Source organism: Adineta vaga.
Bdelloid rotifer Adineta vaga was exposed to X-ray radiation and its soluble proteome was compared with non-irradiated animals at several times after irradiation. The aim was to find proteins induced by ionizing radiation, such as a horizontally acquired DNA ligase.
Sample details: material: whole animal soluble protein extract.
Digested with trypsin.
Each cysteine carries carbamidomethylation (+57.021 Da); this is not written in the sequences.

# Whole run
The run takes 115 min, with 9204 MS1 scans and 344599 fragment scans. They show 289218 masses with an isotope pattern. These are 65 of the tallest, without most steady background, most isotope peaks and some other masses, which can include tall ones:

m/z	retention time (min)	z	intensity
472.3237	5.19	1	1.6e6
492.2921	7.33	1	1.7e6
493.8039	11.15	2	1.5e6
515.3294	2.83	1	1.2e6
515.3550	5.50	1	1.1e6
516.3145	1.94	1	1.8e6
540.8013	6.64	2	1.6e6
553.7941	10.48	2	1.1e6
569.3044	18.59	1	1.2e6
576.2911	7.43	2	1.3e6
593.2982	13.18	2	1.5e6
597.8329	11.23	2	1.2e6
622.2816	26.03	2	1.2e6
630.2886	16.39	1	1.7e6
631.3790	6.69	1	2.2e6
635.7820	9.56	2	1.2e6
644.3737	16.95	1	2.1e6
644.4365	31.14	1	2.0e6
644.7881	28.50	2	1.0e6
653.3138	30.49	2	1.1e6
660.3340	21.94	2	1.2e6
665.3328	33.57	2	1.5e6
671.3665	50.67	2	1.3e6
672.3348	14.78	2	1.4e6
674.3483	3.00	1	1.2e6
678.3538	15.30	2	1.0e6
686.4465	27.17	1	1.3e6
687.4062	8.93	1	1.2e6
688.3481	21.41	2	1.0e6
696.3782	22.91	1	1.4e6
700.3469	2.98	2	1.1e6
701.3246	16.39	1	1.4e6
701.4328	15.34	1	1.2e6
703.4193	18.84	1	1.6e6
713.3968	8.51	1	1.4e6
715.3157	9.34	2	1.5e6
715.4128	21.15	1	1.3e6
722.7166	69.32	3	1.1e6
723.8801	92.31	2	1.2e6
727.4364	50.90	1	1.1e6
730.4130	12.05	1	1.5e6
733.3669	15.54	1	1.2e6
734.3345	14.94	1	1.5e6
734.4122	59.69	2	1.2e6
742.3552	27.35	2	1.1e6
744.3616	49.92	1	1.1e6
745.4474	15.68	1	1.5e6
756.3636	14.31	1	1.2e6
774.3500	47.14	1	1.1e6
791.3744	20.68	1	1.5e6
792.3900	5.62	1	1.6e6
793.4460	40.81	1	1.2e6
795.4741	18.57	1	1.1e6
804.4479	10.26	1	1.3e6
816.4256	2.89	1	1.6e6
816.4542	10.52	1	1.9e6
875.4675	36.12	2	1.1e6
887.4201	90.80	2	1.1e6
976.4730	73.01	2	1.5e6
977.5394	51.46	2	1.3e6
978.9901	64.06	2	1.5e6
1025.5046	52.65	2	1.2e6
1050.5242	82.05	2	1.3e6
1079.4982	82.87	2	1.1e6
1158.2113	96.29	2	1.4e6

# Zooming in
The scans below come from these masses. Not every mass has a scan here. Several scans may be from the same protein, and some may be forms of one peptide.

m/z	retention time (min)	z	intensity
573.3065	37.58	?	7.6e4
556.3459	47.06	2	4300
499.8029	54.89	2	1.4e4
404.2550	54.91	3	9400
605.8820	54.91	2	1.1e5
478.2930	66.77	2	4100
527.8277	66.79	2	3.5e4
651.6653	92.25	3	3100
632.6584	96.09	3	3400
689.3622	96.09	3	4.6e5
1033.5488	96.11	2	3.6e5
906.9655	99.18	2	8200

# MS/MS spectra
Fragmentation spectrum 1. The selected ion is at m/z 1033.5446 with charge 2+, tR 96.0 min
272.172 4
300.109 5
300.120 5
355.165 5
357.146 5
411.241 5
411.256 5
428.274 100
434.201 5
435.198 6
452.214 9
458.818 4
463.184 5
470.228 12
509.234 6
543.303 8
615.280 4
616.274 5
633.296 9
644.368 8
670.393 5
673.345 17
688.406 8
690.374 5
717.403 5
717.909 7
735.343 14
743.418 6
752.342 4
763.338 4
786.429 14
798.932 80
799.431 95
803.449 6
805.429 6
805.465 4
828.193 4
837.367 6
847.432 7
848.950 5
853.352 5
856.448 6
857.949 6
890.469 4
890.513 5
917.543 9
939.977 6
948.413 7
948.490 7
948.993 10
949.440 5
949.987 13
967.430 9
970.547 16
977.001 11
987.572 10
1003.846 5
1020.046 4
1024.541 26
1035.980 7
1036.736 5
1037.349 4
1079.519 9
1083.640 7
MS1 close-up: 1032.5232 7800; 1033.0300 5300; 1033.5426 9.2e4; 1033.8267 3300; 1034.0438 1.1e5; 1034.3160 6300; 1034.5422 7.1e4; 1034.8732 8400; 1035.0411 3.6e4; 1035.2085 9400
Peptide: LGPSDYFGEIALLFDRPR - 0.99
Marked peaks: 272.17 y2, 300.12 internal PSD, 428.27 y3, 452.21 b5-H2O, 463.18 internal PSDY, 470.23 b5, 543.30 y4, 615.28 b6-H2O, 633.30 b6, 673.35 y5-NH3, 690.37 y5, 717.40 y12^2, 717.91 y12^2+i, 786.43 y6-NH3, 798.93 y13^2, 799.43 y13^2+i, 803.45 y6, 847.43 y14-H2O^2, 856.45 y14^2, 939.98 y16-NH3^2, 948.41 b9-H2O, 948.49 y16^2, 948.99 y16^2+i, 970.55 y8-NH3, 977.00 y17^2, 987.57 y8, 1024.54 parent-H2O^2, 1079.52 b10, 1083.64 y9-NH3

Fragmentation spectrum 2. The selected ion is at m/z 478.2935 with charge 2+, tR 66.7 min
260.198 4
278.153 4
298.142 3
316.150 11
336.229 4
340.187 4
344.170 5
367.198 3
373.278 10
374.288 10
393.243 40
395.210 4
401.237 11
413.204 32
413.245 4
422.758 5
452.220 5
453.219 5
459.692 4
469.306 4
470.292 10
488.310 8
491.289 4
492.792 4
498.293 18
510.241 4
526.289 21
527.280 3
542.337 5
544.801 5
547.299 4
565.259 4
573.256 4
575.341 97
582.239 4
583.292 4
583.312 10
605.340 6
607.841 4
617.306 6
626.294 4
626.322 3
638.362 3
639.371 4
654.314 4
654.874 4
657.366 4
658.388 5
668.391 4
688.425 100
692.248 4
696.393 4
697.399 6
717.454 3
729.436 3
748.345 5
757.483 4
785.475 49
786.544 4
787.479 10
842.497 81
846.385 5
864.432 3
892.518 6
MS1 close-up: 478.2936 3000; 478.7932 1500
Peptide: LGPISDILK - 0.99
Marked peaks: 260.20 y2, 298.14 internal ISD-H2O, 316.15 internal ISD, 373.28 y3, 393.24 y7^2, 413.20 internal PISD, 413.25 y8-NH3^2, 470.29 y4-H2O, 488.31 y4, 526.29 internal PISDI, 575.34 y5, 583.31 b6, 639.37 internal PISDIL, 688.43 y6, 696.39 b7, 785.48 y7, 842.50 y8

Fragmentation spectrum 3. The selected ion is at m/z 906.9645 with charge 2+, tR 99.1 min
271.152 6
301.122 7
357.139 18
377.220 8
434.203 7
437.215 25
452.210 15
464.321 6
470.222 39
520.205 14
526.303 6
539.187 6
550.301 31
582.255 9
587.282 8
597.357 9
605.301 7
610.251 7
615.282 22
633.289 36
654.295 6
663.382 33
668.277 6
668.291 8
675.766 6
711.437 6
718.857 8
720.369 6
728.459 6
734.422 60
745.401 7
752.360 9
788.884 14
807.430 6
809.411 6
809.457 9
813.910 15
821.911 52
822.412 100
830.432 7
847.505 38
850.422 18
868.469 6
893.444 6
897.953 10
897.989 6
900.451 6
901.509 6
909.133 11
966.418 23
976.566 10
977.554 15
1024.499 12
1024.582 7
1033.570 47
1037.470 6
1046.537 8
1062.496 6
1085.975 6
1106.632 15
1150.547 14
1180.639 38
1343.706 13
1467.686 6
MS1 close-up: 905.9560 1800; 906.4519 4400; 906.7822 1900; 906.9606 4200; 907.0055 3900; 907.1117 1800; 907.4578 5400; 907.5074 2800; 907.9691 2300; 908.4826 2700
Against scan 1, this peptide measures about 253.16 Da lighter. The peaks in common include scan 1's b5 and b6. Shifted by that mass, divided by the ion's charge: that scan's y5 to 437.22 (y3 here), y6 to 550.30 (y4 here), y8 to 734.42 (y6 here), y16^2 to 821.91 (y14^2 here), y17^2 to 850.42 (y15^2 here).
Peptide: LGPSDYFGEIALLFDR - 0.99
Marked peaks: 357.14 internal GPSD, 437.22 y3, 452.21 b5-H2O, 470.22 b5, 550.30 y4, 610.25 internal PSDYF, 615.28 b6-H2O, 633.29 b6, 663.38 y5, 734.42 y6, 821.91 y14^2, 822.41 y14^2+i, 847.51 y7, 850.42 y15^2, 897.95 parent-H2O^2, 966.42 b9, 1033.57 y9, 1150.55 b11, 1180.64 y10, 1343.71 y11

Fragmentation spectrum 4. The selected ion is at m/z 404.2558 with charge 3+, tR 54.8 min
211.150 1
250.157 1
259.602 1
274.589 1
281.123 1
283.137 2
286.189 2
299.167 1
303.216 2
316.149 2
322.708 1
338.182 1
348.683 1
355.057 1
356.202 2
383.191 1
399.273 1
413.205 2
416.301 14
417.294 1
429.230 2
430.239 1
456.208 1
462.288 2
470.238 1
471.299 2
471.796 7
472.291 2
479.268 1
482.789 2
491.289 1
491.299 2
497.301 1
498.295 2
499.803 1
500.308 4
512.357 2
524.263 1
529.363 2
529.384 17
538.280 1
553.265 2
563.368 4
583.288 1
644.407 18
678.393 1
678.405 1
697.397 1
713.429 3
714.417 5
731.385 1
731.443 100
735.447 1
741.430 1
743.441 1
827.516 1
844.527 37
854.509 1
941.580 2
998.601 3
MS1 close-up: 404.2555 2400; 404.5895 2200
Peptide: VLGPISDILKR - 0.99
Marked peaks: 286.19 y2-NH3, 303.22 y2, 316.15 internal ISD, 322.71 y5^2, 399.27 y3-NH3, 413.21 internal PISD, 416.30 y3, 462.29 y8-H2O^2, 491.29 y9-NH3^2, 499.80 y9^2, 512.36 y4-NH3, 529.38 y4, 644.41 y5, 713.43 y6-H2O, 714.42 y6-NH3, 731.44 y6, 844.53 y7, 941.58 y8, 998.60 y9

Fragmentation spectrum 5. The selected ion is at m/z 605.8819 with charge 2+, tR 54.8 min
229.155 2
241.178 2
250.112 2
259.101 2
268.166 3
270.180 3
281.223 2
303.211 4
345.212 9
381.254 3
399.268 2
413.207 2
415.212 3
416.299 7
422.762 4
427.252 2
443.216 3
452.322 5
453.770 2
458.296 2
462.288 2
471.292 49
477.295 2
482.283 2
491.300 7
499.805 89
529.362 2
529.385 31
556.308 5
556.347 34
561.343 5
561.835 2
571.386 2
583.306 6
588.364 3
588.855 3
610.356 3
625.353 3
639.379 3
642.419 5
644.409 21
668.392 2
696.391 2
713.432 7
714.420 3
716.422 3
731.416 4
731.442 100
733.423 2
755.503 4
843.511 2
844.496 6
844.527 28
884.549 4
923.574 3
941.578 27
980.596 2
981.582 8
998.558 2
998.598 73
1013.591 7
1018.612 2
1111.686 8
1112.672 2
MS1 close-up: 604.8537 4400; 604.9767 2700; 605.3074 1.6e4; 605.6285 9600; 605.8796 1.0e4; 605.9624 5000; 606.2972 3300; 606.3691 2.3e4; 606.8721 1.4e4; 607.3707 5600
Same neutral mass as scan 4, at another charge and at about the same time. Recurring here: scan 4's y3, y4, y5, y6, y7, y8, y9 and y9^2.
Peptide: VLGPISDILKR - 0.99
Marked peaks: 268.17 internal LGP, 270.18 b3, 303.21 y2, 399.27 y3-NH3, 413.21 internal PISD, 416.30 y3, 422.76 y7^2, 462.29 y8-H2O^2, 471.29 y8^2, 499.81 y9^2, 529.39 y4, 556.35 y10^2, 644.41 y5, 713.43 y6-H2O, 714.42 y6-NH3, 731.44 y6, 844.53 y7, 923.57 y8-H2O, 941.58 y8, 980.60 y9-H2O, 981.58 y9-NH3, 998.60 y9, 1111.69 y10
Likely co-fragmented peptide: VVEEIAIIPTK/2 at m/z 606.36, with 345.21 y3, 458.30 y4, 571.39 y5, 642.42 y6, 755.50 y7, 884.55 y8, 1013.59 y9

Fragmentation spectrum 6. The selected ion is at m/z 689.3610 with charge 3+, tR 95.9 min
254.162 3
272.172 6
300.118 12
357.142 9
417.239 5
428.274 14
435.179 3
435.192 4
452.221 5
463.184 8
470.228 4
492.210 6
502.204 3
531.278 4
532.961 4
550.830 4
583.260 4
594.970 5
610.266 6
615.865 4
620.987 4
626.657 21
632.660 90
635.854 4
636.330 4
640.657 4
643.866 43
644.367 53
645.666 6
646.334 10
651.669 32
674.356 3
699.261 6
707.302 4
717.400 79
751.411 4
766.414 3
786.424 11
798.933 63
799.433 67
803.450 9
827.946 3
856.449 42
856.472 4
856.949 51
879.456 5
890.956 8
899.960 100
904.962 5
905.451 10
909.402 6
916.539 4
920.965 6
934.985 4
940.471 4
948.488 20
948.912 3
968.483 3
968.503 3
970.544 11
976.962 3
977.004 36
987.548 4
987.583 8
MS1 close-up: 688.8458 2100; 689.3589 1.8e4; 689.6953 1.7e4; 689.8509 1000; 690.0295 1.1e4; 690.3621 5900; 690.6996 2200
The same neutral mass as scan 1, in a different charge state and at about the same time. The peaks in common include that scan's y3, y6, y8, y12^2, y13^2, y14^2, y16^2 and y17^2.
Peptide: LGPSDYFGEIALLFDRPR - 0.99
Marked peaks: 254.16 y2-H2O, 272.17 y2, 300.12 internal PSD, 357.14 internal GPSD, 428.27 y3, 452.22 b5-H2O, 463.18 internal PSDY, 470.23 b5, 550.83 y9^2, 632.66 y16^3, 643.87 y11^2, 644.37 y11^2+i, 651.67 y17^3, 717.40 y12^2, 786.42 y6-NH3, 798.93 y13^2, 799.43 y13^2+i, 803.45 y6, 856.45 y14^2, 856.95 y14^2+i, 890.96 y15-H2O^2, 899.96 y15^2, 916.54 y7, 948.49 y16^2, 968.48 y17-NH3^2, 970.54 y8-NH3, 977.00 y17^2, 987.58 y8

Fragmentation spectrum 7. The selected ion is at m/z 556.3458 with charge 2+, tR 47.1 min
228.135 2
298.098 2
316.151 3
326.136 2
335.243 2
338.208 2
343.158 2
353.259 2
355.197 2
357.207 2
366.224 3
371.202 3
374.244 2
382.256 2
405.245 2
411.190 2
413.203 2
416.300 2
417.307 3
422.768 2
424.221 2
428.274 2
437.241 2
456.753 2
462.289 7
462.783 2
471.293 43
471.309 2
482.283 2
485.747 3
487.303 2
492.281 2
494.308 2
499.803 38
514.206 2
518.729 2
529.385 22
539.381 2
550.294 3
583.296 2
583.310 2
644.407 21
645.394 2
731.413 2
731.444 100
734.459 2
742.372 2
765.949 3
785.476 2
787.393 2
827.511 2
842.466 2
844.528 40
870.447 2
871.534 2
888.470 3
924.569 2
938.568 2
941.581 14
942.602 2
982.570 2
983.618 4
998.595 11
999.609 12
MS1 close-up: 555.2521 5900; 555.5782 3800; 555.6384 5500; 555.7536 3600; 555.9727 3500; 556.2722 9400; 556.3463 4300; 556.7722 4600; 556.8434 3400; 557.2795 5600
Relative to scan 4, this peptide measures about 99.07 Da lighter. Recurring here: scan 4's y3, y4, y5, y6, y7, y8, y9 and y9^2.
Peptide: LGPISDILKR - 0.99
Marked peaks: 316.15 internal ISD, 355.20 internal GPIS, 366.22 y6^2, 413.20 internal PISD, 416.30 y3, 422.77 y7^2, 462.29 y8-H2O^2, 462.78 y8-NH3^2, 471.29 y8^2, 499.80 y9^2, 529.39 y4, 583.31 b6, 644.41 y5, 731.44 y6, 827.51 y7-NH3, 844.53 y7, 941.58 y8, 998.60 y9

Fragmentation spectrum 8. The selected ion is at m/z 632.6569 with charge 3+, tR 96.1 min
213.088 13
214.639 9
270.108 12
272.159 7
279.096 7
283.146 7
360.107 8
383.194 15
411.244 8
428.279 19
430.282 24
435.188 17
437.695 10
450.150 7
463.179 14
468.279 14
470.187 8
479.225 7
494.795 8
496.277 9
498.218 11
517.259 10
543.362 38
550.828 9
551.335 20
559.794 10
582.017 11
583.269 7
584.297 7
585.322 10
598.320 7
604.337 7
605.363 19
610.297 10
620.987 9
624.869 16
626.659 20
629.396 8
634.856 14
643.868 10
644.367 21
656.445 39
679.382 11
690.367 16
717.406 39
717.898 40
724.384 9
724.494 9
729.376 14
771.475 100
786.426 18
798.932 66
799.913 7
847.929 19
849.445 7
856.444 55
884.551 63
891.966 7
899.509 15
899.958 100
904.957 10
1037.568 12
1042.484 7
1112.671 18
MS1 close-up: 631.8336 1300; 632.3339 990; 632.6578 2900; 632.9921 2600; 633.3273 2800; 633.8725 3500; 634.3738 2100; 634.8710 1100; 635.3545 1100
Relative to scan 6, this peptide measures about 170.11 Da lighter. The two peak together, so the shorter may have broken off the longer in the ion source. The peaks in common include that scan's y3, y9^2, y11^2, y12^2, y13^2, y14^2 and y15^2.
Peptide: PSDYFGEIALLFDRPR - 0.99
Marked peaks: 214.64 y3^2, 411.24 y3-NH3, 428.28 y3, 435.19 a4, 463.18 b4, 550.83 y9^2, 626.66 parent-H2O^3, 634.86 y11-H2O^2, 643.87 y11^2, 690.37 y5, 717.41 y12^2, 786.43 y6-NH3, 798.93 y13^2, 847.93 y14-NH3^2, 856.44 y14^2, 899.51 y7-NH3, 899.96 y15^2

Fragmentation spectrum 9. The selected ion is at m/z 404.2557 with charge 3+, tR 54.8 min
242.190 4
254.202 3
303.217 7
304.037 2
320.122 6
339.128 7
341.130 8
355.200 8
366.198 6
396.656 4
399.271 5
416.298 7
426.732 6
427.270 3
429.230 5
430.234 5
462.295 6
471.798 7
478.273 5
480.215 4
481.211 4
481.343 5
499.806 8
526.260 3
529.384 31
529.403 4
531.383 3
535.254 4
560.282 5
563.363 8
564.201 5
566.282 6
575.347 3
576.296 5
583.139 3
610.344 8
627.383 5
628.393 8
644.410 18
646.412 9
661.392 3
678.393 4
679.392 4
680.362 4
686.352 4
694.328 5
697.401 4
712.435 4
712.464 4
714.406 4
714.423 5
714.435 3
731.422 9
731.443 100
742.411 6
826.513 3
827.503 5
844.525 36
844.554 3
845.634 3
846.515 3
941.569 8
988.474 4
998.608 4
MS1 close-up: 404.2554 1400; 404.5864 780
Same precursor as scan 4 and at about the same time. Shared peaks include that scan's y3, y4, y5, y6, y7, y8, y9 and y9^2.
Peptide: VLGPISDILKR - 0.99
Marked peaks: 242.19 a3, 303.22 y2, 355.20 internal GPIS, 399.27 y3-NH3, 416.30 y3, 462.30 y8-H2O^2, 499.81 y9^2, 529.38 y4, 627.38 y5-NH3, 644.41 y5, 714.42 y6-NH3, 731.44 y6, 826.51 y7-H2O, 827.50 y7-NH3, 844.53 y7, 941.57 y8, 998.61 y9

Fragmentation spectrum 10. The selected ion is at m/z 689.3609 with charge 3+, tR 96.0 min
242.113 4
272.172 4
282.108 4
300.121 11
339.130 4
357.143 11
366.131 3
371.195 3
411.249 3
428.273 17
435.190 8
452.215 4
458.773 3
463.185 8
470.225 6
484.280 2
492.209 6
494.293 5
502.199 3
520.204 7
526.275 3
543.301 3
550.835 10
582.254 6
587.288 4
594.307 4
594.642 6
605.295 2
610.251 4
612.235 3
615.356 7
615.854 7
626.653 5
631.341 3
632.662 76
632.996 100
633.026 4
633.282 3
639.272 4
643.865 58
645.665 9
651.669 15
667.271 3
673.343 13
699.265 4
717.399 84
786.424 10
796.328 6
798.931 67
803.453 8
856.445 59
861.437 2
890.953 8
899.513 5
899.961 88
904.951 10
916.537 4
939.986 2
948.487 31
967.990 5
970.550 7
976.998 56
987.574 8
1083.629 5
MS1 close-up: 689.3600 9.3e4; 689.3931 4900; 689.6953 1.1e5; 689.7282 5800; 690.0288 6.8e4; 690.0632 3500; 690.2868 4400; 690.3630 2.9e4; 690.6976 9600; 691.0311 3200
The same precursor as scan 6 and at about the same time. Shared peaks include that scan's y12^2, y13^2, y14^2, y15^2, y16^2, y16^3, y17^2 and y17^3.
Peptide: LGPSDYFGEIALLFDRPR - 0.99
Marked peaks: 242.11 internal GPS, 272.17 y2, 282.11 internal PSD-H2O, 300.12 internal PSD, 357.14 internal GPSD, 366.13 internal SDY, 371.20 internal GEIA, 411.25 y3-NH3, 428.27 y3, 452.22 b5-H2O, 458.77 y7^2, 463.19 internal PSDY, 470.23 b5, 494.29 y8^2, 526.28 y4-NH3, 543.30 y4, 550.84 y9^2, 610.25 internal PSDYF, 615.36 y10^2, 615.85 y10^2+i, 632.66 y16^3, 633.00 y16^3+i, 643.87 y11^2, 651.67 y17^3, 667.27 internal PSDYFG, 673.34 y5-NH3, 717.40 y12^2, 786.42 y6-NH3, 798.93 y13^2, 803.45 y6, 856.45 y14^2, 890.95 y15-H2O^2, 899.51 y7-NH3, 899.96 y15^2, 916.54 y7, 948.49 y16^2, 967.99 y17-H2O^2, 970.55 y8-NH3, 977.00 y17^2, 987.57 y8, 1083.63 y9-NH3

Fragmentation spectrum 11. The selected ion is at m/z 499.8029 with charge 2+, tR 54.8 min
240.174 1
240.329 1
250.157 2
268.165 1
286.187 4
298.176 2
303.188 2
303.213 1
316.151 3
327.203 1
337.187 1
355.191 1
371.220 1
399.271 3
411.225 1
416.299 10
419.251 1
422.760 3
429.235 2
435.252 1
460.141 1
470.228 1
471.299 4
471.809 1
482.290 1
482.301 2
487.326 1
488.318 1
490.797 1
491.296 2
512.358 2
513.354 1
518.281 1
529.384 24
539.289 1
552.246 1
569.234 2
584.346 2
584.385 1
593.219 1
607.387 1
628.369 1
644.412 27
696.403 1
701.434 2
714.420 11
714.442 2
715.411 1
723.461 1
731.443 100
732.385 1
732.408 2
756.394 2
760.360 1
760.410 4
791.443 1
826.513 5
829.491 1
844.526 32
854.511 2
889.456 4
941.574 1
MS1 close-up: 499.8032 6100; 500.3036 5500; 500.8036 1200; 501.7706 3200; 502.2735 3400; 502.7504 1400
Relative to scan 7, this peptide measures about 113.09 Da lighter. Shared peaks include scan 7's y3, y4, y5, y6, y7, y7^2, y8 and y8^2. Shifted by that mass: scan 7's b6 to 470.23 (b5 here).
Peptide: GPISDILKR - 0.99
Marked peaks: 240.17 a3, 250.16 b3-H2O, 268.17 b3, 286.19 y2-NH3, 298.18 internal PIS, 303.21 y2, 316.15 internal ISD, 327.20 a4, 337.19 b4-H2O, 355.19 b4, 399.27 y3-NH3, 416.30 y3, 422.76 y7^2, 429.24 internal ISDI, 470.23 b5, 471.30 y8^2, 490.80 parent-H2O^2, 491.30 parent-NH3^2, 512.36 y4-NH3, 529.38 y4, 644.41 y5, 696.40 b7, 714.42 y6-NH3, 731.44 y6, 826.51 y7-H2O, 844.53 y7, 941.57 y8

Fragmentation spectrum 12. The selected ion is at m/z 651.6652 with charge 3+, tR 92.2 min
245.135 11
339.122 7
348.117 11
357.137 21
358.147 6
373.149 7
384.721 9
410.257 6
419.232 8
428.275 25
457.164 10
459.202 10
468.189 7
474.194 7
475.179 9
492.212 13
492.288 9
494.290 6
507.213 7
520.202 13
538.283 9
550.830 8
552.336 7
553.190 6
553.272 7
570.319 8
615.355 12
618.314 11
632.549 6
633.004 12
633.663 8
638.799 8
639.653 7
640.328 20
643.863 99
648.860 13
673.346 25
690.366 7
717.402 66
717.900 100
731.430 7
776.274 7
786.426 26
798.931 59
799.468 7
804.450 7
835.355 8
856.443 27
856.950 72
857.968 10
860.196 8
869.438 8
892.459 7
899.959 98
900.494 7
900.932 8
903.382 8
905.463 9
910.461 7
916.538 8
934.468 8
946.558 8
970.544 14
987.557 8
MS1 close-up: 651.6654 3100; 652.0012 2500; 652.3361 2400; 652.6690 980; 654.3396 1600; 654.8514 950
Against scan 8, this peptide measures about 57.02 Da heavier. Shared peaks include scan 8's y3, y5, y9^2, y11^2, y12^2, y13^2, y14^2 and y15^2. Moved by the same mass: scan 8's b4 to 520.20 (b5 here).
Peptide: GPSDYFGEIALLFDRPR - 0.99
Marked peaks: 357.14 b4, 428.28 y3, 492.21 a5, 494.29 y8^2, 520.20 b5, 550.83 y9^2, 615.36 y10^2, 643.86 y11^2, 673.35 y5-NH3, 690.37 y5, 717.40 y12^2, 717.90 y12^2+i, 786.43 y6-NH3, 798.93 y13^2, 856.44 y14^2, 899.96 y15^2, 916.54 y7, 970.54 y8-NH3, 987.56 y8

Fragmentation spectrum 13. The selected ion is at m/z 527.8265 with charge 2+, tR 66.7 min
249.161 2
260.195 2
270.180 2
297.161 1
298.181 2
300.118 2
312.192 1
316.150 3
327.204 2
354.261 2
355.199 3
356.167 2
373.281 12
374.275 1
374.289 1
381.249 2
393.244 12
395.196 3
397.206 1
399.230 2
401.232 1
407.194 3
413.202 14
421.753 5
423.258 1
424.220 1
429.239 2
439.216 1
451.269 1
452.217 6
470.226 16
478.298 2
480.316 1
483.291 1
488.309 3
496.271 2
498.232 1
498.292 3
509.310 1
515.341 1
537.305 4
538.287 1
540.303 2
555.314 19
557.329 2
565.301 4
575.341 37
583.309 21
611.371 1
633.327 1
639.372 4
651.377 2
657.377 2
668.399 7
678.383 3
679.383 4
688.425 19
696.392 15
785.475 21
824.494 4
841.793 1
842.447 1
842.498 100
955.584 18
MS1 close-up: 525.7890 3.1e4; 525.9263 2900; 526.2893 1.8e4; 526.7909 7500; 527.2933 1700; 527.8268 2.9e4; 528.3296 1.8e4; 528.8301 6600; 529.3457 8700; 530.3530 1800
Compared with scan 2, this peptide measures about 99.07 Da heavier. The two peak together, so the shorter may have broken off the longer in the ion source. Recurring here: scan 2's y2, y3, y4, y5, y6, y7, y7^2 and y8.
Peptide: VLGPISDILK - 0.99
Marked peaks: 260.20 y2, 270.18 b3, 316.15 internal ISD, 355.20 internal GPIS, 373.28 y3, 381.25 internal LGPI, 393.24 y7^2, 413.20 internal PISD, 421.75 y8^2, 478.30 y9^2, 480.32 b5, 488.31 y4, 557.33 y5-H2O, 575.34 y5, 639.37 internal PISDIL, 688.43 y6, 785.48 y7, 824.49 y8-H2O, 842.50 y8, 955.58 y9

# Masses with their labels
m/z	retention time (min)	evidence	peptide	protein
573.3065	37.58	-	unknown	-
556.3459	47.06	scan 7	LGPISDILKR	cAMP-dependent protein kinase regulatory subunit (A0A814UMN8)
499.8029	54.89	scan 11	GPISDILKR	cAMP-dependent protein kinase regulatory subunit (A0A814UMN8)
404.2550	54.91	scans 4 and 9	VLGPISDILKR	cAMP-dependent protein kinase regulatory subunit (A0A814UMN8)
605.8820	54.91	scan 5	VLGPISDILKR	cAMP-dependent protein kinase regulatory subunit (A0A814UMN8)
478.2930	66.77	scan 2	LGPISDILK	cAMP-dependent protein kinase regulatory subunit (A0A814UMN8)
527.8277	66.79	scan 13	VLGPISDILK	cAMP-dependent protein kinase regulatory subunit (A0A814UMN8)
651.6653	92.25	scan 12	GPSDYFGEIALLFDRPR	cAMP-dependent protein kinase regulatory subunit (A0A814UMN8)
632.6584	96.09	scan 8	PSDYFGEIALLFDRPR	cAMP-dependent protein kinase regulatory subunit (A0A814UMN8)
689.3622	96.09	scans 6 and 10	LGPSDYFGEIALLFDRPR	cAMP-dependent protein kinase regulatory subunit (A0A814UMN8)
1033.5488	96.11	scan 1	LGPSDYFGEIALLFDRPR	cAMP-dependent protein kinase regulatory subunit (A0A814UMN8)
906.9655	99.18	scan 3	LGPSDYFGEIALLFDR	cAMP-dependent protein kinase regulatory subunit (A0A814UMN8)

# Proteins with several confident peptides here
- Scans 1, 2, 3, 4, 5, 6, 7, 8, 9, 10, 11, 12 and 13: 9 peptides of cAMP-dependent protein kinase regulatory subunit (EDS130_LOCUS24150, A0A814UMN8, Adineta ricciae). These scans cover residues 348-365 and 388-398 of its 411 residues.